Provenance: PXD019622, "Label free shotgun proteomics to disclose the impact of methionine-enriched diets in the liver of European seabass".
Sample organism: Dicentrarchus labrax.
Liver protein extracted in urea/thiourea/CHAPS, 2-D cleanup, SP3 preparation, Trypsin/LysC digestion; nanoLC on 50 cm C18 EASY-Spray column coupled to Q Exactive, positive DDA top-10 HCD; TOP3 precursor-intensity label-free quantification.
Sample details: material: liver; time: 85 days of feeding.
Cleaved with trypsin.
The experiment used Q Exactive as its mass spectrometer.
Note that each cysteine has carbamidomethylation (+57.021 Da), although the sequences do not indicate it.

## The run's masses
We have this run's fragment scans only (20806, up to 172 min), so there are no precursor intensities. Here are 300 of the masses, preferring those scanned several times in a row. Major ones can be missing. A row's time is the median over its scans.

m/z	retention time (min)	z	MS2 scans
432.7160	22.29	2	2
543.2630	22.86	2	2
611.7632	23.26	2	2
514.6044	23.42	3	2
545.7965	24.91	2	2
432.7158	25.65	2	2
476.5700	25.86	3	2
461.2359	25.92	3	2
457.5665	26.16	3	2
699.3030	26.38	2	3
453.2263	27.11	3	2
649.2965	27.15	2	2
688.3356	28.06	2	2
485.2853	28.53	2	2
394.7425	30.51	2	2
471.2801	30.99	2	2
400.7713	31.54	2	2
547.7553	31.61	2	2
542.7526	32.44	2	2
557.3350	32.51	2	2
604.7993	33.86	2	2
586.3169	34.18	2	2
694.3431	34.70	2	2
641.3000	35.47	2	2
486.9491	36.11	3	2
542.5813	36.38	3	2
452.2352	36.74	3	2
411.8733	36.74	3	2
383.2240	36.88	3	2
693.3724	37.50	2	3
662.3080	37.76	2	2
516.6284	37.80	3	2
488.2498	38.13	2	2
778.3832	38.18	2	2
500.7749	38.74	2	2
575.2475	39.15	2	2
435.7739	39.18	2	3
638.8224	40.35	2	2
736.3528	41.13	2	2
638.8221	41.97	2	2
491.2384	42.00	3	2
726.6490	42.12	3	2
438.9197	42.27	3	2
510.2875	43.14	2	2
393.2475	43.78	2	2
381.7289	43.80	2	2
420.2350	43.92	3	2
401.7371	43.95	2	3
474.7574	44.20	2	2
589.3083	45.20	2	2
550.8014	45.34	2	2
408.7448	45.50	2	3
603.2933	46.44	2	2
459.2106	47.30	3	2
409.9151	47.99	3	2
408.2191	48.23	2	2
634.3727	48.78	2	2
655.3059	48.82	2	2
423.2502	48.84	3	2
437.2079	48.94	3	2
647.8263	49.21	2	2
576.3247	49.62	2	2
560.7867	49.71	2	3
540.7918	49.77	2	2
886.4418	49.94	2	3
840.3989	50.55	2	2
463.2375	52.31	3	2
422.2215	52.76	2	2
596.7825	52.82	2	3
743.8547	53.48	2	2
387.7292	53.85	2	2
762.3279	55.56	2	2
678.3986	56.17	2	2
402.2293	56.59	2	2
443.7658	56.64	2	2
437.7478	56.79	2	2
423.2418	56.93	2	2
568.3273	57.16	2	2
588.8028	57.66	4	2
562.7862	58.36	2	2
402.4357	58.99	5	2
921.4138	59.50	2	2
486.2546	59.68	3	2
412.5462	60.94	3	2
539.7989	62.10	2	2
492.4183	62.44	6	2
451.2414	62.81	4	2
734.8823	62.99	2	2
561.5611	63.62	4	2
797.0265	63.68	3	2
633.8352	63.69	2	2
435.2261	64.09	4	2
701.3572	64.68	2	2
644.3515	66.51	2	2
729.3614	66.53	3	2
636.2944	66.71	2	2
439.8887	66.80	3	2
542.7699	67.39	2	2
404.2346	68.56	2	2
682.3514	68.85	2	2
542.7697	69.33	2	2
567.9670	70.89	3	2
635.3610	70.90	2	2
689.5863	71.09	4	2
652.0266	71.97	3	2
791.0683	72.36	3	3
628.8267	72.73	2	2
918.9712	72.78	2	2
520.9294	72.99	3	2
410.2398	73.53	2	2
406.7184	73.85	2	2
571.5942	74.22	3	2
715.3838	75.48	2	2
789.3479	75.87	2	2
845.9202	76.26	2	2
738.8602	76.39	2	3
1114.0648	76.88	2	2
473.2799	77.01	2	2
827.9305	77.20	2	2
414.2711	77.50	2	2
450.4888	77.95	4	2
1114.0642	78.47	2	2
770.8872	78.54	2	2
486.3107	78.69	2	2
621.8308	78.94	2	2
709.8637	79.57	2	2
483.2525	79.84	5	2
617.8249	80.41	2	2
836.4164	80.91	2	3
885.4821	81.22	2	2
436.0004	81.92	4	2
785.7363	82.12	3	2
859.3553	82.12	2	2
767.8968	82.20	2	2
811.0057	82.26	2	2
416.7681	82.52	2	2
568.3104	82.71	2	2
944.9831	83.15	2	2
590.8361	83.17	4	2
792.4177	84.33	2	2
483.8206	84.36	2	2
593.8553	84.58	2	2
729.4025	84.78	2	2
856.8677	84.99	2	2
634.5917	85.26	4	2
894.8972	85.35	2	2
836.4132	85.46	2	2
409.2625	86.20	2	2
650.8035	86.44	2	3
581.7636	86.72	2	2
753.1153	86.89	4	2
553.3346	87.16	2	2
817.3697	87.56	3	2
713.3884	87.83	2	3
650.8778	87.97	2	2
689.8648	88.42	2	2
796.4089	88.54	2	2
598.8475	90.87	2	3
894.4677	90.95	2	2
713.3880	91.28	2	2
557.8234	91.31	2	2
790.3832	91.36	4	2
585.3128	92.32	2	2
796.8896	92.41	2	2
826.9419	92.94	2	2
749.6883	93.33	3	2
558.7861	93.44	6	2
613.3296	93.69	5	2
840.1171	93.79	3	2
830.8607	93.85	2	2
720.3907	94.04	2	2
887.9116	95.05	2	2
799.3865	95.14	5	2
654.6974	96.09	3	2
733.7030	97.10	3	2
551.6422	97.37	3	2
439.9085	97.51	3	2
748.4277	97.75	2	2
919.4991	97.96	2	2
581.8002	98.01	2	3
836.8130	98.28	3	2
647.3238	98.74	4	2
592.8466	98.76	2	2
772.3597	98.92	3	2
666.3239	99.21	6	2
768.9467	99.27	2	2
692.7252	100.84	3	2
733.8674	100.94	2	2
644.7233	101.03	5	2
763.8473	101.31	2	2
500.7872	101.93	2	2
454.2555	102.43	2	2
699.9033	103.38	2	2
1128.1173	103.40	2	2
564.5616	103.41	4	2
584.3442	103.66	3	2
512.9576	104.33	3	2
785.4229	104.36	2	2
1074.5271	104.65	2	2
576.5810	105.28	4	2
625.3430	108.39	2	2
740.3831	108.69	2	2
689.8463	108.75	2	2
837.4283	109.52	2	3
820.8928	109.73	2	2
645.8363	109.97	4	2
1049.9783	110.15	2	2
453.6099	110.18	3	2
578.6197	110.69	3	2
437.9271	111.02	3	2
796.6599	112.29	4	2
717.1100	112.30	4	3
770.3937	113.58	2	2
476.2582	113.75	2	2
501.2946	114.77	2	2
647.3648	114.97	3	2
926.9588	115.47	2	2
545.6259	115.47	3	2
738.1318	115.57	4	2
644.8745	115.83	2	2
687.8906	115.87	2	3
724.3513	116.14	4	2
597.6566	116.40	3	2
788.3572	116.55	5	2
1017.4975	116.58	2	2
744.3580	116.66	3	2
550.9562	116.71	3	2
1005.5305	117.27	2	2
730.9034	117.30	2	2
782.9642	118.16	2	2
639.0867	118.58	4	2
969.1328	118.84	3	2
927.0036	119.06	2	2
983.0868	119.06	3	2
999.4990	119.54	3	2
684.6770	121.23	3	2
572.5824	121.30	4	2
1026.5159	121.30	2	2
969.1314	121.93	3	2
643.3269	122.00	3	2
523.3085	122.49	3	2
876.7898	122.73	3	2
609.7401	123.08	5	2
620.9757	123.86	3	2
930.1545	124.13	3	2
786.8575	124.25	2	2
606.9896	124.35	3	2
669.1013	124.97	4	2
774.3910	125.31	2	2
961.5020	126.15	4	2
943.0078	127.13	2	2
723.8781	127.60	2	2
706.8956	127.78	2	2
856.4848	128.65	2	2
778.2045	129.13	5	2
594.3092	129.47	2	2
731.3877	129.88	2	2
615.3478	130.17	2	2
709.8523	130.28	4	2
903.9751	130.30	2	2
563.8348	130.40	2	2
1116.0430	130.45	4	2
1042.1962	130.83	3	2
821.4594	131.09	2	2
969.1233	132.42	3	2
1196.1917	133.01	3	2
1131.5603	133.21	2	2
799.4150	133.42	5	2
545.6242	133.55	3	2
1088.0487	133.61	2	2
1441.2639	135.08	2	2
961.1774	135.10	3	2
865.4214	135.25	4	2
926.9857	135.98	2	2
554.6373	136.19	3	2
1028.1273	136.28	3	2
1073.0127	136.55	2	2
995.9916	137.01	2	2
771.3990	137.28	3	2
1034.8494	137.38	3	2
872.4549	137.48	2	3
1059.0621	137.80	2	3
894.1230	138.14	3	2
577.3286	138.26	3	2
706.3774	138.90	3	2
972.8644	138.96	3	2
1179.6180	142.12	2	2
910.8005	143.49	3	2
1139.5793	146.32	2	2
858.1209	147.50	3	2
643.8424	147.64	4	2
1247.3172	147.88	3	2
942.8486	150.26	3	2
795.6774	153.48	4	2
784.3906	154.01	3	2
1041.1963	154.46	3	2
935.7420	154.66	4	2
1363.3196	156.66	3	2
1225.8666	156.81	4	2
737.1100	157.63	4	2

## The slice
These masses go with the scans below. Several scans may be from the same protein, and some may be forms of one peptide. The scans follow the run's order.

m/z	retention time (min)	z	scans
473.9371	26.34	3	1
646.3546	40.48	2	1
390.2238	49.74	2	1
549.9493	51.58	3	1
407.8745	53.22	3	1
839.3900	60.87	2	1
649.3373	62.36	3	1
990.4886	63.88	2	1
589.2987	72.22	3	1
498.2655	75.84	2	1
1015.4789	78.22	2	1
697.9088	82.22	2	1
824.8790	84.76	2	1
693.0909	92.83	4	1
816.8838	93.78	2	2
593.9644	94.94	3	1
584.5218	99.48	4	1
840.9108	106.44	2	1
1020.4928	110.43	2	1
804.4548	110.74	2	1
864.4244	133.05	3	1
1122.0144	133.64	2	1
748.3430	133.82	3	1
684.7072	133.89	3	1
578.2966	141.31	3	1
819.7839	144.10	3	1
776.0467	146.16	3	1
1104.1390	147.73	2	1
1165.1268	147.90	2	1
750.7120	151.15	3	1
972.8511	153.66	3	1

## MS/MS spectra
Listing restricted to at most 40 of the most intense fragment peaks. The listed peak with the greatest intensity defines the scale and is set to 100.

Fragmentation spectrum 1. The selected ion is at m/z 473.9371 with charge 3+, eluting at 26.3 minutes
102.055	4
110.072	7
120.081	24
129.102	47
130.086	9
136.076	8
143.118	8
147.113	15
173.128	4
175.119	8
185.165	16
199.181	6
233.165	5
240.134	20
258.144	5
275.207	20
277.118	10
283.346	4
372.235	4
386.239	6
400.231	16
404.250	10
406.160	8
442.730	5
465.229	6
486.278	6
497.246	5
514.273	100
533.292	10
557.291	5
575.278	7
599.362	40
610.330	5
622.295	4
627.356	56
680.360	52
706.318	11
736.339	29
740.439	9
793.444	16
Rank 1: RATANIIFEEKK
Assignment confidence: secure
Fragment matches:
| m/z | ion |
|---|---|
| 102.055 | E immonium |
| 120.081 | F immonium |
| 129.102 | y1-18 |
| 130.086 | y1-17 |
| 147.113 | y1 |
| 258.144 | y4-18^2 |
| 275.207 | y2 |
| 277.118 | FE internal |
| 372.235 | a4 |
| 386.239 | y3-18 |
| 400.231 | b4 |
| 404.250 | y3 |
| 406.160 | FEE internal |
| 486.278 | a5 |
| 497.246 | b5-17 |
| 514.273 | b5 |
| 533.292 | y4 |
| 599.362 | a6 |
| 610.330 | b6-17 |
| 627.356 | b6 |
| 680.360 | y5 |
| 740.439 | b7 |
| 793.444 | y6 |

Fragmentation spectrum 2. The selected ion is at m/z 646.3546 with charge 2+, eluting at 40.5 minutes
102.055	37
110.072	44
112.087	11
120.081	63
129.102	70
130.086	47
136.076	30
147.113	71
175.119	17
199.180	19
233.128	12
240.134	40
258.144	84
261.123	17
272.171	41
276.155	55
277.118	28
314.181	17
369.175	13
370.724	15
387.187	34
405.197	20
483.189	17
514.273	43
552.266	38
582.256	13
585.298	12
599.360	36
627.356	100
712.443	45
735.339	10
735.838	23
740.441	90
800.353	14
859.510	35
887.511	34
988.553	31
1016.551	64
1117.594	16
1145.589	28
Relative to scan 1, this peptide measures about 128.09 Da lighter. Shared peaks include that scan's b5, b6, b7 and y1. Shifted by that mass: scan 1's y3 to 276.155 (y2 here), y4 to 405.197 (y3 here), y5 to 552.266 (y4 here).
Rank 1: RATANIIFEEK
Assignment confidence: secure
Fragment matches:
| m/z | ion |
|---|---|
| 102.055 | E immonium |
| 112.087 | R-17 immonium |
| 120.081 | F immonium |
| 129.102 | y1-18 |
| 130.086 | y1-17 |
| 147.113 | y1 |
| 258.144 | y2-18 |
| 276.155 | y2 |
| 277.118 | FE internal |
| 314.181 | b6^2 |
| 370.724 | b7^2 |
| 387.187 | y3-18 |
| 405.197 | y3 |
| 514.273 | b5 |
| 552.266 | y4 |
| 599.360 | a6 |
| 627.356 | b6 |
| 712.443 | a7 |
| 740.441 | b7 |
| 859.510 | a8 |
| 887.511 | b8 |
| 988.553 | a9 |
| 1016.551 | b9 |
| 1117.594 | y10-18 |
| 1145.589 | b10 |

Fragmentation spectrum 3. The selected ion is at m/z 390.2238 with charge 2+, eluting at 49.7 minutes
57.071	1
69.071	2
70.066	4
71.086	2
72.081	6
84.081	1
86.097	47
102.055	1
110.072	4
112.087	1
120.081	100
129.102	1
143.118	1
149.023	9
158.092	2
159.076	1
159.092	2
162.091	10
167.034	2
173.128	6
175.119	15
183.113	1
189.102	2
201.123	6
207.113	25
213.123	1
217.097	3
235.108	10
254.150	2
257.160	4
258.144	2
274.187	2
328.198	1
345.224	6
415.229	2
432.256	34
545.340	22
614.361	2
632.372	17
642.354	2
Rank 1: FSISAVR
Assignment confidence: secure
Fragment matches:
| m/z | ion |
|---|---|
| 72.081 | V immonium |
| 86.097 | L/I immonium |
| 112.087 | R-17 immonium |
| 120.081 | F immonium |
| 158.092 | y1-17 |
| 159.076 | SA internal |
| 173.128 | SI-28 internal |
| 175.119 | y1 |
| 183.113 | SI-18 internal |
| 201.123 | SI internal |
| 207.113 | a2 |
| 217.097 | b2-18 |
| 235.108 | b2 |
| 257.160 | y2-17 |
| 258.144 | SAV internal |
| 274.187 | y2 |
| 328.198 | y3-17 |
| 345.224 | y3 |
| 415.229 | y4-17 |
| 432.256 | y4 |
| 545.340 | y5 |
| 614.361 | y6-18 |
| 632.372 | y6 |

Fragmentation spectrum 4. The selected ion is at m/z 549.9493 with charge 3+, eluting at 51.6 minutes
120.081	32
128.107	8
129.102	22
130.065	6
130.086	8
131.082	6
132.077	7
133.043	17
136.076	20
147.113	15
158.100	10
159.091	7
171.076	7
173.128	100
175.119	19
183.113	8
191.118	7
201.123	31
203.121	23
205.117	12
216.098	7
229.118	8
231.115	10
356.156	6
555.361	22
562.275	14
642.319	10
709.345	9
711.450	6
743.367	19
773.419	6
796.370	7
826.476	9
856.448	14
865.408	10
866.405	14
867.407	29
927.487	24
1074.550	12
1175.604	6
Rank 1: SLSANTFAITGHAETK
Assignment confidence: secure
Fragment matches:
| m/z | ion |
|---|---|
| 120.081 | F immonium |
| 129.102 | y1-18 |
| 130.086 | y1-17 |
| 147.113 | y1 |
| 173.128 | a2 |
| 183.113 | b2-18 |
| 201.123 | b2 |
| 216.098 | NT internal |
| 642.319 | y6 |
| 743.367 | y7 |
| 856.448 | y8 |
| 927.487 | y9 |
| 1074.550 | y10 |
| 1175.604 | y11 |

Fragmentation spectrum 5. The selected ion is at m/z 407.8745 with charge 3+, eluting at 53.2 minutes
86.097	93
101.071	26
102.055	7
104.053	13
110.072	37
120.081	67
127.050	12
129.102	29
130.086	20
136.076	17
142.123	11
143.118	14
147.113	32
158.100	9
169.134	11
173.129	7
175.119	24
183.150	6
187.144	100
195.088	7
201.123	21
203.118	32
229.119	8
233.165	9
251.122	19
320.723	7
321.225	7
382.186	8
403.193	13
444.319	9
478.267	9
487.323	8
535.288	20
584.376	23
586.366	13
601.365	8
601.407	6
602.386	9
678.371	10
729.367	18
Rank 1: TIFMGHGPSFK
Assignment confidence: probable
Fragment matches:
| m/z | ion |
|---|---|
| 86.097 | L/I immonium |
| 104.053 | M immonium |
| 110.072 | H immonium |
| 120.081 | F immonium |
| 129.102 | y1-18 |
| 130.086 | y1-17 |
| 147.113 | y1 |
| 187.144 | a2 |
| 195.088 | GH internal |
| 478.267 | y4 |
| 535.288 | y5 |
| 729.367 | y7 |

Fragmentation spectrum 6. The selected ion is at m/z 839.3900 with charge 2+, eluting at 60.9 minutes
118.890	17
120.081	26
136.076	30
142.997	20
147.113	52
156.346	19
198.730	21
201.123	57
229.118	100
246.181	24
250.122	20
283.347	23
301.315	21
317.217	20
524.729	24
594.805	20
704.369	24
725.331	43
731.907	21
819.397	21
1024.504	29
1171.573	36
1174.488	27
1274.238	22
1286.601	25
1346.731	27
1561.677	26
Rank 1: VEYDFADDRYSAVK
Assignment confidence: secure
Fragment matches:
| m/z | ion |
|---|---|
| 120.081 | F immonium |
| 136.076 | Y immonium |
| 147.113 | y1 |
| 201.123 | a2 |
| 229.118 | b2 |
| 246.181 | y2 |
| 317.217 | y3 |
| 725.331 | y12^2 |
| 1024.504 | y9 |
| 1171.573 | y10 |
| 1286.601 | y11 |
| 1561.677 | y13-17 |

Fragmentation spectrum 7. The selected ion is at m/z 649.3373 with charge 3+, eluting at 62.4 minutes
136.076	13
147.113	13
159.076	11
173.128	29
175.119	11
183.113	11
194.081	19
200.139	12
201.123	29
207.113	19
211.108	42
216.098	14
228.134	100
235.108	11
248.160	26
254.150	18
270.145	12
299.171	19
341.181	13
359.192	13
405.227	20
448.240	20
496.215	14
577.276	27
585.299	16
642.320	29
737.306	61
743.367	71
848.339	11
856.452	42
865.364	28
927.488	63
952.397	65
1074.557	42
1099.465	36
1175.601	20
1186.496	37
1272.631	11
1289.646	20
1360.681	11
Against scan 4, this peptide measures about 298.16 Da heavier. Recurring here: scan 4's y1, y6, y7, y8, y9, y10 and y11.
Rank 1: VQASLSANTFAITGHAETK
Assignment confidence: secure
Fragment matches:
| m/z | ion |
|---|---|
| 147.113 | y1 |
| 159.076 | AS internal |
| 173.128 | SL-28 internal |
| 183.113 | SL-18 internal |
| 200.139 | a2 |
| 201.123 | SL internal |
| 211.108 | b2-17 |
| 216.098 | NT internal |
| 228.134 | b2 |
| 248.160 | y2 |
| 299.171 | b3 |
| 359.192 | y3-18 |
| 448.240 | y4 |
| 585.299 | y5 |
| 642.320 | y6 |
| 743.367 | y7 |
| 856.452 | y8 |
| 927.488 | y9 |
| 1074.557 | y10 |
| 1175.601 | y11 |
| 1272.631 | y12-17 |
| 1289.646 | y12 |
| 1360.681 | y13 |

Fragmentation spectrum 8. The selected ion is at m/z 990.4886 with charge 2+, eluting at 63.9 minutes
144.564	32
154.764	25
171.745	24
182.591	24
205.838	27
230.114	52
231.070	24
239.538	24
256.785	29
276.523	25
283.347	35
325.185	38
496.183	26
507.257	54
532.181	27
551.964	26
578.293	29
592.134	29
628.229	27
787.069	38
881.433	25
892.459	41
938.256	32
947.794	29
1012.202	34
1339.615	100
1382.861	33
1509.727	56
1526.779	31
Rank 1: AASLQGLSQQDTTTASLCK
Assignment confidence: probable
Fragment matches:
| m/z | ion |
|---|---|
| 230.114 | b3 |
| 325.185 | b4-18 |
| 507.257 | y4 |
| 578.293 | y5 |
| 881.433 | y8 |
| 1339.615 | y12 |
| 1509.727 | y14 |

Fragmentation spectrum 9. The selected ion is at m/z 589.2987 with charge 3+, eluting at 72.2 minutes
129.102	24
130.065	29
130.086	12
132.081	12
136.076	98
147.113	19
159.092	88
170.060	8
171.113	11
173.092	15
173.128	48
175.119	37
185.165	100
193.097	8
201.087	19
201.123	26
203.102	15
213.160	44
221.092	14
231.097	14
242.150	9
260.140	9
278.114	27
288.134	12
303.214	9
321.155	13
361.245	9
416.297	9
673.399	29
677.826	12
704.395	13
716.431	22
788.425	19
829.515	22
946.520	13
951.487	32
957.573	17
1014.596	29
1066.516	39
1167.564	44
Rank 1: IVAEWTDYDQEIKR
Assignment confidence: secure
Fragment matches:
| m/z | ion |
|---|---|
| 136.076 | Y immonium |
| 159.092 | W immonium |
| 171.113 | VA internal |
| 173.092 | AE-28 internal |
| 175.119 | y1 |
| 185.165 | a2 |
| 201.087 | AE internal |
| 213.160 | b2 |
| 260.140 | WT-28 internal |
| 288.134 | WT internal |
| 303.214 | y2 |
| 416.297 | y3 |
| 673.399 | y5 |
| 788.425 | y6 |
| 951.487 | y7 |
| 1066.516 | y8 |
| 1167.564 | y9 |
Likely interfering peptide: YGGALQNLTLK [z=2] - y1 147.113, b2 221.092, b3 278.114, y3 361.245, y6 716.431, y7 829.515, y9 957.573, y10 1014.596

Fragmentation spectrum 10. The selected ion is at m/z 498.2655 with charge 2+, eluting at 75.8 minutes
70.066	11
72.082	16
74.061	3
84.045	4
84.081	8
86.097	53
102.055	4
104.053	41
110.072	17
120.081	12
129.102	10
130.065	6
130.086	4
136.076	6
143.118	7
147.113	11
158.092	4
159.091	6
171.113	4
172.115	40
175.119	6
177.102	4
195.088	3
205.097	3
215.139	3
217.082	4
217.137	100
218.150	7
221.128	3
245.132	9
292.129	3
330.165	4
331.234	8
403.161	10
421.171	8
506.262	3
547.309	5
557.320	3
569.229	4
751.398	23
Rank 1: MIGFSEIAK
Assignment confidence: secure
Fragment matches:
| m/z | ion |
|---|---|
| 84.045 | E-18 immonium |
| 84.081 | K-17 immonium |
| 86.097 | L/I immonium |
| 102.055 | E immonium |
| 104.053 | M immonium |
| 120.081 | F immonium |
| 129.102 | y1-18 |
| 130.086 | y1-17 |
| 143.118 | IG-28 internal |
| 147.113 | y1 |
| 171.113 | IG internal |
| 177.102 | GF-28 internal |
| 205.097 | GF internal |
| 217.082 | SE internal |
| 217.137 | a2 |
| 218.150 | y2 |
| 245.132 | b2 |
| 292.129 | GFS internal |
| 330.165 | SEI internal |
| 331.234 | y3 |
| 421.171 | GFSE internal |
| 547.309 | y5 |
| 751.398 | y7 |

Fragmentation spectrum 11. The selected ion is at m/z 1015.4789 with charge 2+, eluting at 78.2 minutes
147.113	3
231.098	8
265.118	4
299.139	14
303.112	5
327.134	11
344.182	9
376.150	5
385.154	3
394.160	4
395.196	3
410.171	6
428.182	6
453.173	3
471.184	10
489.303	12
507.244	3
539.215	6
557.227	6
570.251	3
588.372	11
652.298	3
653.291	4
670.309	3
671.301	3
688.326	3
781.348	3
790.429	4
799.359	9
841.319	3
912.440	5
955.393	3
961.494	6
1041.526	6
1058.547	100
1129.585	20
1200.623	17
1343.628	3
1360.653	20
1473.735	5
Rank 1: YYTELCAAPGNSDVTQLK
Assignment confidence: secure
Fragment matches:
| m/z | ion |
|---|---|
| 147.113 | y1 |
| 231.098 | TE internal |
| 265.118 | YT internal |
| 299.139 | a2 |
| 303.112 | CAA internal |
| 327.134 | b2 |
| 344.182 | TEL internal |
| 376.150 | YTE-18 internal |
| 394.160 | YTE internal |
| 410.171 | b3-18 |
| 428.182 | b3 |
| 471.184 | PGNSD internal |
| 489.303 | y4 |
| 507.244 | YTEL internal |
| 539.215 | b4-18 |
| 557.227 | b4 |
| 570.251 | PGNSDV internal |
| 588.372 | y5 |
| 652.298 | b5-18 |
| 670.309 | b5 |
| 790.429 | y7 |
| 961.494 | y9 |
| 1041.526 | y10-17 |
| 1058.547 | y10 |
| 1129.585 | y11 |
| 1200.623 | y12 |
| 1343.628 | y13-17 |
| 1360.653 | y13 |
| 1473.735 | y14 |

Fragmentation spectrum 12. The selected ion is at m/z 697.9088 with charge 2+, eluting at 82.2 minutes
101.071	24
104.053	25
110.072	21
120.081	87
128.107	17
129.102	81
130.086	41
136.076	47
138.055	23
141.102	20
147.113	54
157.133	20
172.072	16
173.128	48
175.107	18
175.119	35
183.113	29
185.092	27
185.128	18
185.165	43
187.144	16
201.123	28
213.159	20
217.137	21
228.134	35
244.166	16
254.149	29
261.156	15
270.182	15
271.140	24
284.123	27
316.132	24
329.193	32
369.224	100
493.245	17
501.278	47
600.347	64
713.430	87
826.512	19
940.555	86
Rank 1: LANGVNILVATPGR
Assignment confidence: secure
Fragment matches:
| m/z | ion |
|---|---|
| 157.133 | a2 |
| 175.119 | y1 |
| 185.128 | b2 |
| 271.140 | NGV internal |
| 329.193 | y3 |
| 501.278 | y5 |
| 600.347 | y6 |
| 713.430 | y7 |
| 826.512 | y8 |
| 940.555 | y9 |

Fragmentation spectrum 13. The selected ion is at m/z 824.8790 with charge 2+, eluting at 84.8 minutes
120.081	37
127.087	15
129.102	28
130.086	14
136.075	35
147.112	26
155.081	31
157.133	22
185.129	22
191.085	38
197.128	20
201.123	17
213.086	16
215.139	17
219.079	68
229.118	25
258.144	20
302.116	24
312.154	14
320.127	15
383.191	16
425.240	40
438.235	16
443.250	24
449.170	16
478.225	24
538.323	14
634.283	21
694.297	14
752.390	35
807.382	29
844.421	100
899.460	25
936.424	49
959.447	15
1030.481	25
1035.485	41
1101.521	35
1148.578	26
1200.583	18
Rank 1: M[+15.9949]ATEVAADPLGDEWK
Assignment confidence: secure
Fragment matches:
| m/z | ion |
|---|---|
| 129.102 | y1-18 |
| 130.086 | y1-17 |
| 147.112 | y1 |
| 155.081 | b2-64 |
| 191.085 | a2 |
| 219.079 | b2 |
| 302.116 | b3-18 |
| 320.127 | b3 |
| 383.191 | DPLG internal |
| 449.170 | b4 |
| 634.283 | y5 |
| 844.421 | y7 |
| 959.447 | y8 |
| 1030.481 | y9 |
| 1101.521 | y10 |
| 1200.583 | y11 |

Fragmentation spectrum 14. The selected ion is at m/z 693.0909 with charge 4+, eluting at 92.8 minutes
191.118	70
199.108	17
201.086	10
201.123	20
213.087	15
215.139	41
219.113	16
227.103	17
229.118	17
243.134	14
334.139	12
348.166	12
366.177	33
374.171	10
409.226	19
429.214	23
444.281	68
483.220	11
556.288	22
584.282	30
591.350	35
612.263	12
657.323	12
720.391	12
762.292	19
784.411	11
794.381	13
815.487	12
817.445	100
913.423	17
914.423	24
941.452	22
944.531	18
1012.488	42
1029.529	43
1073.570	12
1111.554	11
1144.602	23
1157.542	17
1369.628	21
Rank 1: AFDLHPPYAVEEQKDPDPEFPTVK
Assignment confidence: secure
Fragment matches:
| m/z | ion |
|---|---|
| 191.118 | a2 |
| 199.108 | PT internal |
| 201.123 | TV internal |
| 213.087 | DP internal |
| 219.113 | b2 |
| 227.103 | PE internal |
| 229.118 | DL internal |
| 334.139 | b3 |
| 366.177 | DLH internal |
| 374.171 | PEF internal |
| 409.226 | y7^2 |
| 429.214 | b4-18 |
| 444.281 | y4 |
| 556.288 | a5 |
| 584.282 | b5 |
| 591.350 | y5 |
| 657.323 | PPYAVE internal |
| 720.391 | y6 |
| 817.445 | y7 |
| 941.452 | b8 |
| 1012.488 | b9 |
| 1029.529 | y9 |
| 1111.554 | b10 |

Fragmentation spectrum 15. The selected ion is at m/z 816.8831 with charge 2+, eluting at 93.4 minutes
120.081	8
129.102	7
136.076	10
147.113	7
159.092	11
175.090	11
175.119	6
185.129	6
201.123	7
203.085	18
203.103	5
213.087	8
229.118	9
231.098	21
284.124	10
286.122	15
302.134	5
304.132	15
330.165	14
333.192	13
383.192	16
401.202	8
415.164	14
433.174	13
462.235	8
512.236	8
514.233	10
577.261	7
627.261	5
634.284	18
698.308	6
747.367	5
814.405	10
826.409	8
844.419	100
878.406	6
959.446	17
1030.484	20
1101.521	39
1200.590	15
Against scan 13, this peptide measures about 15.99 Da lighter. The peaks in common include scan 13's y1, y5, y7, y8, y9, y10 and y11. Moved by the same mass: scan 13's b2 to 203.085, b3 to 304.132, b4 to 433.174.
Rank 1: MATEVAADPLGDEWK
Assignment confidence: secure
Fragment matches:
| m/z | ion |
|---|---|
| 129.102 | y1-18 |
| 147.113 | y1 |
| 159.092 | W immonium |
| 175.090 | a2 |
| 201.123 | EV-28 internal |
| 203.085 | b2 |
| 203.103 | TE-28 internal |
| 213.087 | DP internal |
| 229.118 | EV internal |
| 231.098 | TE internal |
| 284.124 | ADP internal |
| 286.122 | b3-18 |
| 302.134 | ATE internal |
| 304.132 | b3 |
| 330.165 | TEV internal |
| 333.192 | y2 |
| 383.192 | DPLG internal |
| 401.202 | ATEV internal |
| 415.164 | b4-18 |
| 433.174 | b4 |
| 462.235 | y3 |
| 512.236 | PLGDE internal |
| 514.233 | b5-18 |
| 577.261 | y4 |
| 634.284 | y5 |
| 747.367 | y6 |
| 826.409 | y7-18 |
| 844.419 | y7 |
| 959.446 | y8 |
| 1030.484 | y9 |
| 1101.521 | y10 |
| 1200.590 | y11 |

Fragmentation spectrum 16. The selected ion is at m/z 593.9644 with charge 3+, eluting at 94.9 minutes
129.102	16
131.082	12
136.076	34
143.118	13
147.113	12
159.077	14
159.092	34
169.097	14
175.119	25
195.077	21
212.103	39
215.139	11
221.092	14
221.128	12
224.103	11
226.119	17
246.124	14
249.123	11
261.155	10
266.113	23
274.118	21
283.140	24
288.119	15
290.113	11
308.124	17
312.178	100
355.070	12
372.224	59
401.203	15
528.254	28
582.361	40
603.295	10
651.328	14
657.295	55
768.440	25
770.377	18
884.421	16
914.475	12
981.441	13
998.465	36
Rank 1: NPAISWINNLETDHR
Assignment confidence: secure
Fragment matches:
| m/z | ion |
|---|---|
| 159.092 | W immonium |
| 169.097 | PA internal |
| 175.119 | y1 |
| 195.077 | b2-17 |
| 212.103 | b2 |
| 246.124 | SW-28 internal |
| 266.113 | b3-17 |
| 274.118 | SW internal |
| 283.140 | b3 |
| 312.178 | y2 |
| 528.254 | y4 |
| 651.328 | b6-18 |
| 657.295 | y5 |
| 770.377 | y6 |
| 884.421 | y7 |
| 981.441 | y8-17 |
| 998.465 | y8 |
Likely interfering peptide: YGSLWPLPQK [z=2] - y1 147.113, b2 221.092, b3 308.124, y3 372.224, y5 582.361, y6 768.440, b8 914.475

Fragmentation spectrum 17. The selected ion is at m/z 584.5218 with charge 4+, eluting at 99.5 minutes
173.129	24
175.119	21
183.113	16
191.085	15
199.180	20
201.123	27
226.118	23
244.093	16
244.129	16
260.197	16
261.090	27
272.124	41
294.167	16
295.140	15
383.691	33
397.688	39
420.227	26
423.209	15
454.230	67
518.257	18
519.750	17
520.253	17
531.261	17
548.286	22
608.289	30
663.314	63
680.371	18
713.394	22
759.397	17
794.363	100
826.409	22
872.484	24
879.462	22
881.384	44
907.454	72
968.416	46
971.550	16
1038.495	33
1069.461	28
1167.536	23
Rank 1: RHEQGWLMEVTSSMDQCIK
Assignment confidence: secure
Fragment matches:
| m/z | ion |
|---|---|
| 173.129 | VT-28 internal |
| 183.113 | VT-18 internal |
| 201.123 | VT internal |
| 244.093 | DQ internal |
| 260.197 | y2 |
| 261.090 | ME internal |
| 294.167 | b2 |
| 397.688 | b6^2 |
| 420.227 | y3 |
| 423.209 | b3 |
| 454.230 | b7^2 |
| 519.750 | b8^2 |
| 520.253 | b8^2 isotope |
| 531.261 | y4-17 |
| 548.286 | y4 |
| 608.289 | b5 |
| 663.314 | y5 |
| 794.363 | b6 |
| 879.462 | a7 |
| 881.384 | y7 |
| 907.454 | b7 |
| 968.416 | y8 |
| 1038.495 | b8 |
| 1069.461 | y9 |
| 1167.536 | b9 |

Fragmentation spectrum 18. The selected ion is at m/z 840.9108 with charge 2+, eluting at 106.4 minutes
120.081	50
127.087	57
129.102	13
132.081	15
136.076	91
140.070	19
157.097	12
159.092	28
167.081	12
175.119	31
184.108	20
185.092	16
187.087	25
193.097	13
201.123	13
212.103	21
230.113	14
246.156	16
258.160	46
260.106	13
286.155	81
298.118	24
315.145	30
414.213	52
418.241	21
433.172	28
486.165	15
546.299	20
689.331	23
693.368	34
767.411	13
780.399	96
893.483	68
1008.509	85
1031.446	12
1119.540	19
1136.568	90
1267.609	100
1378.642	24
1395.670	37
Rank 1: VWQMQDLSFQTAAR
Assignment confidence: secure
Fragment matches:
| m/z | ion |
|---|---|
| 120.081 | F immonium |
| 159.092 | W immonium |
| 175.119 | y1 |
| 201.123 | LS internal |
| 212.103 | QT-18 internal |
| 230.113 | QT internal |
| 246.156 | y2 |
| 258.160 | a2 |
| 260.106 | QM internal |
| 286.155 | b2 |
| 315.145 | WQ internal |
| 414.213 | b3 |
| 418.241 | y4 |
| 546.299 | y5 |
| 689.331 | y12-18^2 |
| 693.368 | y6 |
| 780.399 | y7 |
| 893.483 | y8 |
| 1008.509 | y9 |
| 1119.540 | y10-17 |
| 1136.568 | y10 |
| 1267.609 | y11 |
| 1378.642 | y12-17 |
| 1395.670 | y12 |

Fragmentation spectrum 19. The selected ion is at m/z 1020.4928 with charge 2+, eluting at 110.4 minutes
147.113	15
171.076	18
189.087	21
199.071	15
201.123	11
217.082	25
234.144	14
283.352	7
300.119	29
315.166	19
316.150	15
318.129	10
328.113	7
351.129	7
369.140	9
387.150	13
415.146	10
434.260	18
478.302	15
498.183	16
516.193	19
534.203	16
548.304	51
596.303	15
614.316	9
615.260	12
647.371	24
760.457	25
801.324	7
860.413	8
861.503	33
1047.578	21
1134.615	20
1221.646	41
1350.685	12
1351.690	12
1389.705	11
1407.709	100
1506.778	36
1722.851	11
Rank 1: TSESEVGESSWTLVNSLSK
Assignment confidence: secure
Fragment matches:
| m/z | ion |
|---|---|
| 147.113 | y1 |
| 171.076 | b2-18 |
| 189.087 | b2 |
| 199.071 | SE-18 internal |
| 201.123 | SL internal |
| 217.082 | SE internal |
| 234.144 | y2 |
| 300.119 | b3-18 |
| 315.166 | NSL internal |
| 316.150 | SEV internal |
| 318.129 | b3 |
| 387.150 | b4-18 |
| 434.260 | y4 |
| 516.193 | b5-18 |
| 534.203 | b5 |
| 548.304 | y5 |
| 615.260 | b6-18 |
| 647.371 | y6 |
| 760.457 | y7 |
| 801.324 | b8-18 |
| 861.503 | y8 |
| 1047.578 | y9 |
| 1134.615 | y10 |
| 1221.646 | y11 |
| 1350.685 | y12 |
| 1351.690 | y12 isotope |
| 1389.705 | y13-18 |
| 1407.709 | y13 |
| 1506.778 | y14 |
| 1722.851 | y16 |

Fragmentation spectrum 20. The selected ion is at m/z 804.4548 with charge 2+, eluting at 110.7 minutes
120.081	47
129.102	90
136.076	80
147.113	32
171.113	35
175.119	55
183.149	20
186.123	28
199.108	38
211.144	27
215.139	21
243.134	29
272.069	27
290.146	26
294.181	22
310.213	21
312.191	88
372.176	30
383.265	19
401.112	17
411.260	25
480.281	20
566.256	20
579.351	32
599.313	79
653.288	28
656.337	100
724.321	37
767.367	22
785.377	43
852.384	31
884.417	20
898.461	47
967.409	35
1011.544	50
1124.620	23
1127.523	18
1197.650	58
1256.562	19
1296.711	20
Rank 1: TPLVSVLLEGPPNSGK
Assignment confidence: secure
Fragment matches:
| m/z | ion |
|---|---|
| 129.102 | y1-18 |
| 147.113 | y1 |
| 171.113 | a2 |
| 183.149 | PL-28 internal |
| 186.123 | y2-18 |
| 199.108 | b2 |
| 211.144 | PL internal |
| 215.139 | LE-28 internal |
| 243.134 | LE internal |
| 294.181 | b3-18 |
| 310.213 | PLV internal |
| 312.191 | b3 |
| 383.265 | a4 |
| 411.260 | b4 |
| 480.281 | b5-18 |
| 579.351 | b6-18 |
| 599.313 | y6 |
| 656.337 | y7 |
| 767.367 | y8-18 |
| 785.377 | y8 |
| 898.461 | y9 |
| 1011.544 | y10 |
| 1197.650 | y12 |
| 1296.711 | y13 |

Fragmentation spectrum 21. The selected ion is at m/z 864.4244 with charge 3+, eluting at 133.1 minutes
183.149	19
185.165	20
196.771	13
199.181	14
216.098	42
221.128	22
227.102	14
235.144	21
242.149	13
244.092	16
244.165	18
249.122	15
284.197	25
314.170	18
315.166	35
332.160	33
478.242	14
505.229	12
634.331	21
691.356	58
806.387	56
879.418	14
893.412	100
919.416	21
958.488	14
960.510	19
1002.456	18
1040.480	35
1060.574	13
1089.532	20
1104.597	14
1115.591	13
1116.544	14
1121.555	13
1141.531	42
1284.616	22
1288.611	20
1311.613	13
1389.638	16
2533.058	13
Rank 1: AVLPTSSSSQMITFTFSN[+0.9840]GGVATMR
Assignment confidence: secure
Fragment matches:
| m/z | ion |
|---|---|
| 216.098 | SQ internal |
| 221.128 | TF-28 internal |
| 249.122 | TF internal |
| 284.197 | b3 |
| 478.242 | y4 |
| 634.331 | y6 |
| 691.356 | y7 |
| 806.387 | y8 |
| 893.412 | y9 |
| 958.488 | b10 |
| 1040.480 | y10 |
| 1089.532 | b11 |
| 1141.531 | y11 |
| 1288.611 | y12 |
| 1389.638 | y13 |

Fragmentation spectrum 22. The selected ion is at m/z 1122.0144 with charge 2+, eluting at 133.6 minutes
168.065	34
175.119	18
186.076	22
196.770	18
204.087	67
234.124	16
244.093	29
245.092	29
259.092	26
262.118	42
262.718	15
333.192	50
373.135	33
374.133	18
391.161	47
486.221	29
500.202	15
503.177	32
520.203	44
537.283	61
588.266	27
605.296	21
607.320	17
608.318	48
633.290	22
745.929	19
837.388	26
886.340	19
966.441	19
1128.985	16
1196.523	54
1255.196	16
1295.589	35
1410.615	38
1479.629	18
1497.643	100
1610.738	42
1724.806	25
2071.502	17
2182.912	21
Rank 1: FNEELLSDVTEENDAGFWK
Assignment confidence: secure
Fragment matches:
| m/z | ion |
|---|---|
| 234.124 | a2 |
| 244.093 | NE internal |
| 245.092 | b2-17 |
| 259.092 | EE internal |
| 262.118 | b2 |
| 333.192 | y2 |
| 373.135 | NEE internal |
| 374.133 | b3-17 |
| 391.161 | b3 |
| 486.221 | NEEL internal |
| 503.177 | b4-17 |
| 520.203 | b4 |
| 537.283 | y4 |
| 605.296 | a5 |
| 608.318 | y5 |
| 633.290 | b5 |
| 837.388 | y7 |
| 1196.523 | y10 |
| 1295.589 | y11 |
| 1410.615 | y12 |
| 1479.629 | y13-18 |
| 1497.643 | y13 |
| 1610.738 | y14 |

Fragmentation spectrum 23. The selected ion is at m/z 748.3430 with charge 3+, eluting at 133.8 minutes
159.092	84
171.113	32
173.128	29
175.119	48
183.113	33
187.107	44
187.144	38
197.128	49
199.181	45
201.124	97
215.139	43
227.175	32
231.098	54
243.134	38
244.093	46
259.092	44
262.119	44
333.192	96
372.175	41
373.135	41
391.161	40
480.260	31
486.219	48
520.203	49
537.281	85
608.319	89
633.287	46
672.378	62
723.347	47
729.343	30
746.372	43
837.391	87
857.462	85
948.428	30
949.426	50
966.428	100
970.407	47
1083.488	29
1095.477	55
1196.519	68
Same neutral mass as scan 22, in a different charge state and at about the same time. Shared peaks include that scan's b3, b4, b5, y2, y4, y5, y7 and y10.
Rank 1: FNEELLSDVTEENDAGFWK
Assignment confidence: secure
Fragment matches:
| m/z | ion |
|---|---|
| 159.092 | W immonium |
| 173.128 | LS-28 internal |
| 183.113 | LS-18 internal |
| 199.181 | LL-28 internal |
| 201.124 | LS internal |
| 215.139 | EL-28 internal |
| 227.175 | LL internal |
| 231.098 | TE internal |
| 243.134 | EL internal |
| 244.093 | NE internal |
| 259.092 | EE internal |
| 262.119 | b2 |
| 333.192 | y2 |
| 372.175 | EEL internal |
| 373.135 | NEE internal |
| 391.161 | b3 |
| 480.260 | y3 |
| 486.219 | NEEL internal |
| 520.203 | b4 |
| 537.281 | y4 |
| 608.319 | y5 |
| 633.287 | b5 |
| 723.347 | y6 |
| 729.343 | b6-17 |
| 746.372 | b6 |
| 837.391 | y7 |
| 948.428 | b8 |
| 966.428 | y8 |
| 1095.477 | y9 |
| 1196.519 | y10 |

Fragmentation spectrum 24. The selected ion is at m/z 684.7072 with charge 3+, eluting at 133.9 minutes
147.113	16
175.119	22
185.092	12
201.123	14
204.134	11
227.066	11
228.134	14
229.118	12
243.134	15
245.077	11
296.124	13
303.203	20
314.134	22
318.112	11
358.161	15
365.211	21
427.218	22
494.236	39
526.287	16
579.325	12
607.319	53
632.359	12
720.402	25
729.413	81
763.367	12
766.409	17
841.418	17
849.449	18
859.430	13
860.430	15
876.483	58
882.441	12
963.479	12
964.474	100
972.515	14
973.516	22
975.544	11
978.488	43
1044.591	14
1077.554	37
Rank 1: none found
Several fragments fit a peptide of similar m/z: RFPELESLVPDSLDYIR [z=3] - y1 175.119, y6 766.409, b7 859.430, b8 972.515, y8 978.488, y9 1077.554

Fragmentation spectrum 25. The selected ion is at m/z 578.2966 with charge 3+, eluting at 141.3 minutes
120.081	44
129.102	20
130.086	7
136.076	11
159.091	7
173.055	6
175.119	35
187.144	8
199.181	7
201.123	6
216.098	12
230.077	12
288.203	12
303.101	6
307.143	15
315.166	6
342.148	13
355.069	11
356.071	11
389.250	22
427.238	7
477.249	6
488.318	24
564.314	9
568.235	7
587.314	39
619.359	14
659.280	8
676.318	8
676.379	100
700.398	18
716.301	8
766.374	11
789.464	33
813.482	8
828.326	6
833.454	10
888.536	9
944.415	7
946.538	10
Rank 1: DGGLQNMEVLGMVTLR
Assignment confidence: secure
Fragment matches:
| m/z | ion |
|---|---|
| 173.055 | b2 |
| 175.119 | y1 |
| 201.123 | VT internal |
| 230.077 | b3 |
| 288.203 | y2 |
| 389.250 | y3 |
| 488.318 | y4 |
| 568.235 | b6-17 |
| 619.359 | y5 |
| 676.379 | y6 |
| 716.301 | b7 |
| 789.464 | y7 |
| 888.536 | y8 |
| 944.415 | b9 |

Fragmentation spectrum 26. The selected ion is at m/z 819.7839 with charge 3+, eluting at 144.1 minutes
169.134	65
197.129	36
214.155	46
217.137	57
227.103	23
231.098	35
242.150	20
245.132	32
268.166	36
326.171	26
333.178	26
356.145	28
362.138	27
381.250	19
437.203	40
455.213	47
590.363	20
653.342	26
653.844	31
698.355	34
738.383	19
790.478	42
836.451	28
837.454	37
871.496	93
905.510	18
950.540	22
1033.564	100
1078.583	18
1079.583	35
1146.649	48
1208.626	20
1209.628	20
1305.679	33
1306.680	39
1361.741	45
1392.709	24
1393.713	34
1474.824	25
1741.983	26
Rank 1: QLTEMLPGILSQLGADSLSSLRK
Assignment confidence: probable
Fragment matches:
| m/z | ion |
|---|---|
| 214.155 | a2 |
| 217.137 | ML-28 internal |
| 231.098 | TE internal |
| 242.150 | b2 |
| 245.132 | ML internal |
| 268.166 | LPG internal |
| 326.171 | b3-17 |
| 362.138 | TEM internal |
| 381.250 | LPGI internal |
| 455.213 | b4-17 |
| 590.363 | y5 |
| 698.355 | b6-18 |
| 790.478 | y7 |
| 871.496 | y17^2 |
| 905.510 | y8 |
| 1033.564 | y10 |
| 1079.583 | b10-17 |
| 1146.649 | y11 |
| 1361.741 | y13 |
| 1474.824 | y14 |
| 1741.983 | y17 |

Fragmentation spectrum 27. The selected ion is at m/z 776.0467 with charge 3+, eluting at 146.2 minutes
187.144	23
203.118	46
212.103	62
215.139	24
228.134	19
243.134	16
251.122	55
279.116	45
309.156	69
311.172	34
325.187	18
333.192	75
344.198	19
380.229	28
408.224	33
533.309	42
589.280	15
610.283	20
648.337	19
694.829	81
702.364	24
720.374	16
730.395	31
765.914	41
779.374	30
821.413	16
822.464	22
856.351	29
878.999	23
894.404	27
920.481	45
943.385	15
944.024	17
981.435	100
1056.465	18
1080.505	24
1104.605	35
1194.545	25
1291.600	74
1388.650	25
Rank 1: FMVQTIFAPPNVSDMDSLWK
Assignment confidence: secure
Fragment matches:
| m/z | ion |
|---|---|
| 187.144 | TI-28 internal |
| 212.103 | PN internal |
| 215.139 | TI internal |
| 228.134 | VQ internal |
| 251.122 | a2 |
| 279.116 | b2 |
| 309.156 | PPN internal |
| 311.172 | PNV internal |
| 333.192 | y2 |
| 408.224 | PPNV internal |
| 533.309 | y4 |
| 589.280 | b5-18 |
| 610.283 | PPNVSD internal |
| 648.337 | y5 |
| 694.829 | y12^2 |
| 702.364 | b6-18 |
| 720.374 | b6 |
| 779.374 | y6 |
| 894.404 | y7 |
| 981.435 | y8 |
| 1080.505 | y9 |
| 1194.545 | y10 |
| 1291.600 | y11 |
| 1388.650 | y12 |

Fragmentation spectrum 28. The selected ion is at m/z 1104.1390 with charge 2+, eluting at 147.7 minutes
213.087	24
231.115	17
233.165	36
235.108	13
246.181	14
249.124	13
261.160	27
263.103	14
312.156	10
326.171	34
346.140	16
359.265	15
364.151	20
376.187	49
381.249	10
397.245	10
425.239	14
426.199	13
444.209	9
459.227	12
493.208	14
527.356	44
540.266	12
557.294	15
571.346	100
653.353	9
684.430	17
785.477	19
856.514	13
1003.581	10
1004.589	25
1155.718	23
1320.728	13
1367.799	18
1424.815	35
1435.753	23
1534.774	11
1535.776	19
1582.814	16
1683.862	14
Rank 1: LNDTLLLGPDPLGTFIPIAVK
Assignment confidence: probable
Fragment matches:
| m/z | ion |
|---|---|
| 246.181 | y2 |
| 326.171 | DPL internal |
| 381.249 | LLGP internal |
| 426.199 | b4-18 |
| 444.209 | b4 |
| 527.356 | y5 |
| 540.266 | b5-17 |
| 557.294 | b5 |
| 653.353 | b6-17 |
| 1155.718 | y11 |
| 1367.799 | y13 |
| 1424.815 | y14 |

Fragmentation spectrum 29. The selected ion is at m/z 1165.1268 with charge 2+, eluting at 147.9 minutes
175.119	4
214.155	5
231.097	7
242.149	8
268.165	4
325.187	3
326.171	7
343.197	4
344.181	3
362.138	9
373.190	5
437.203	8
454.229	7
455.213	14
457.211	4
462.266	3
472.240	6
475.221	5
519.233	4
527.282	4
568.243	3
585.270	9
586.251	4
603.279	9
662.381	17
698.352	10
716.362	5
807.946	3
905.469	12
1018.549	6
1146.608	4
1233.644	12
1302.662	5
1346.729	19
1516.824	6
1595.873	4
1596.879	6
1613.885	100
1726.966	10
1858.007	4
Compared with scan 26, the neutral mass is about 128.09 Da lighter. Shared peaks include scan 26's b2. Shifted by that mass: that scan's y5 to 462.266 (y4 here), y7 to 662.381 (y6 here), y10 to 905.469 (y9 here), y11 to 1018.549 (y10 here), y13 to 1233.644 (y12 here).
Rank 1: QLTEMLPGILSQLGADSLSSLR
Assignment confidence: secure
Fragment matches:
| m/z | ion |
|---|---|
| 175.119 | y1 |
| 214.155 | a2 |
| 231.097 | TE internal |
| 242.149 | b2 |
| 268.165 | LPG internal |
| 325.187 | b3-18 |
| 326.171 | b3-17 |
| 343.197 | b3 |
| 344.181 | LTE internal |
| 362.138 | TEM internal |
| 454.229 | b4-18 |
| 455.213 | b4-17 |
| 462.266 | y4 |
| 472.240 | b4 |
| 475.221 | LTEM internal |
| 585.270 | b5-18 |
| 586.251 | b5-17 |
| 603.279 | b5 |
| 662.381 | y6 |
| 698.352 | b6-18 |
| 716.362 | b6 |
| 905.469 | y9 |
| 1018.549 | y10 |
| 1146.608 | y11 |
| 1233.644 | y12 |
| 1346.729 | y13 |
| 1516.824 | y15 |
| 1595.873 | y16-18 |
| 1596.879 | y16-18 isotope |
| 1613.885 | y16 |
| 1726.966 | y17 |
| 1858.007 | y18 |

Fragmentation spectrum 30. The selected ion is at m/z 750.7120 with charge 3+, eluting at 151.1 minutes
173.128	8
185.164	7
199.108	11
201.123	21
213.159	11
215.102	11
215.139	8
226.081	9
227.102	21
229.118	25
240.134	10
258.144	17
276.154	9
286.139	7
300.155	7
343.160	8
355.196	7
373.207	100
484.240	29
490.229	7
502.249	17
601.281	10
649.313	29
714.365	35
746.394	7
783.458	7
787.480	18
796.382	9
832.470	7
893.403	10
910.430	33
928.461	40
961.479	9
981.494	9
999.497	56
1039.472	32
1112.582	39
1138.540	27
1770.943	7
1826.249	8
Rank 1: KELDDLVDAIVENFFEPEK
Assignment confidence: secure
Fragment matches:
| m/z | ion |
|---|---|
| 185.164 | LV-28 internal |
| 199.108 | EP-28 internal |
| 201.123 | LD-28 internal |
| 213.159 | LV internal |
| 215.102 | VD internal |
| 227.102 | EP internal |
| 229.118 | LD internal |
| 240.134 | b2-18 |
| 258.144 | b2 |
| 276.154 | y2 |
| 286.139 | VDA internal |
| 300.155 | DAI internal |
| 343.160 | VEN internal |
| 355.196 | y3-18 |
| 373.207 | y3 |
| 484.240 | y4-18 |
| 490.229 | VENF internal |
| 502.249 | y4 |
| 601.281 | b5 |
| 649.313 | y5 |
| 714.365 | b6 |
| 796.382 | y6 |
| 893.403 | y7-17 |
| 910.430 | y7 |
| 928.461 | b8 |
| 981.494 | b9-18 |
| 999.497 | b9 |
| 1039.472 | y8 |
| 1112.582 | b10 |
| 1138.540 | y9 |

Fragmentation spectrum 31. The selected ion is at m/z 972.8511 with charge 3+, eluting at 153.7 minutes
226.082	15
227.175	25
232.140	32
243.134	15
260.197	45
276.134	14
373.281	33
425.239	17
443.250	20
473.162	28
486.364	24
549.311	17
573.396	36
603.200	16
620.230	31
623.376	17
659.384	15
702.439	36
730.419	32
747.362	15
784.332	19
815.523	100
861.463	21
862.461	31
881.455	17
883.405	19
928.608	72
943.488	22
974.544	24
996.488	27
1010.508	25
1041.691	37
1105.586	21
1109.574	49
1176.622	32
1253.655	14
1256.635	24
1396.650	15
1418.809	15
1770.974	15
Rank 1: IIGPLEEEEVFNQDDFLLLESIILK
Assignment confidence: secure
Fragment matches:
| m/z | ion |
|---|---|
| 227.175 | b2 |
| 243.134 | LE internal |
| 260.197 | y2 |
| 373.281 | y3 |
| 443.250 | LLES internal |
| 473.162 | NQDD internal |
| 486.364 | y4 |
| 573.396 | y5 |
| 623.376 | b6 |
| 702.439 | y6 |
| 815.523 | y7 |
| 881.455 | b8 |
| 928.608 | y8 |
| 1010.508 | b9 |
| 1041.691 | y9 |
| 1109.574 | b10 |
| 1256.635 | b11 |
| 1418.809 | y12 |

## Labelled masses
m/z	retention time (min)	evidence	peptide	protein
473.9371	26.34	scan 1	RATANIIFEEKK	reep5
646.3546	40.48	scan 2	RATANIIFEEK	reep5
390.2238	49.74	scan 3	FSISAVR	pgm2
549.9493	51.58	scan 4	SLSANTFAITGHAETK	btf3l4
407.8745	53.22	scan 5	TIFMGHGPSFK	SMB domain-containing protein (A0A8C4NZ37)
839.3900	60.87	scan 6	VEYDFADDRYSAVK	uggt1
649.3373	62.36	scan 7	VQASLSANTFAITGHAETK	btf3l4
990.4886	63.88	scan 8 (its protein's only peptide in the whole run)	AASLQGLSQQDTTTASLCK	cunh17orf75 (rests on one peptide)
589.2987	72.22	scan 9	IVAEWTDYDQEIKR	uggt1
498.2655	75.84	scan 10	MIGFSEIAK	Vesicle-fusing ATPase (A0A8C4I641)
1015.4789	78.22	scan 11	YYTELCAAPGNSDVTQLK	pgm2
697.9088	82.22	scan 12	LANGVNILVATPGR	ATP-dependent RNA helicase (A0A8P4G1W0)
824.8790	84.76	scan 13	M[+15.9949]ATEVAADPLGDEWK	rps6
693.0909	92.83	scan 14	AFDLHPPYAVEEQKDPDPEFPTVK	pgm2
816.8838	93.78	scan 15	MATEVAADPLGDEWK	rps6
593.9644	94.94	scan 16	NPAISWINNLETDHR	uggt1
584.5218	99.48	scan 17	RHEQGWLMEVTSSMDQCIK	Urocanate hydratase (A0A8C4FDF0)
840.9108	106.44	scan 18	VWQMQDLSFQTAAR	uggt1
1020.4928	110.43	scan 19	TSESEVGESSWTLVNSLSK	asmtl
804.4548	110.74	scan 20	TPLVSVLLEGPPNSGK	Vesicle-fusing ATPase (A0A8C4I641)
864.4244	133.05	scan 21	AVLPTSSSSQMITFTFSN[+0.9840]GGVATMR	pgm2
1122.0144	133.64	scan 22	FNEELLSDVTEENDAGFWK	uggt1
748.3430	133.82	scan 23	FNEELLSDVTEENDAGFWK	uggt1
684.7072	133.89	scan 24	unknown	-
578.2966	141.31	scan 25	DGGLQNMEVLGMVTLR	arcn1b
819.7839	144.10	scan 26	QLTEMLPGILSQLGADSLSSLRK	btf3l4
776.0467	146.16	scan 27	FMVQTIFAPPNVSDMDSLWK	VAPA
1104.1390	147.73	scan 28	LNDTLLLGPDPLGTFIPIAVK	gtpbp1l
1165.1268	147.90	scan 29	QLTEMLPGILSQLGADSLSSLR	btf3l4
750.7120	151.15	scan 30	KELDDLVDAIVENFFEPEK	pgm2
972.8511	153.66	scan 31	IIGPLEEEEVFNQDDFLLLESIILK	uggt1

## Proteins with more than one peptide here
- Scans 1 and 2: 2 peptides of Receptor expression-enhancing protein (reep5, A0A8C4NXY8). These scans cover residues 182-193 of its 195 residues.
- Scans 3, 11, 14, 21 and 30: 5 peptides of Phosphoglucomutase 2 (pgm2, A0A8C4IV70). These scans cover residues 271-294, 516-522, 537-561 and 571-607 of its 615 residues.
- Scans 4, 7, 26 and 29: 4 peptides of Transcription factor BTF3 (btf3l4, A0A8P4KBV4). These scans cover residues 83-124 of its 167 residues.
- Scans 6, 9, 16, 18, 22, 23 and 31: 6 peptides of UDP-glucose ceramide glucosyltransferase-like 1 (uggt1, A0A8C4EPZ9). These scans cover residues 311-324, 446-460, 890-914, 955-968, 1207-1225 and 1501-1514 of its 1538 residues.
- Scans 10 and 20: 2 peptides of Vesicle-fusing ATPase (A0A8C4I641). These scans cover residues 533-548 and 572-580 of its 856 residues.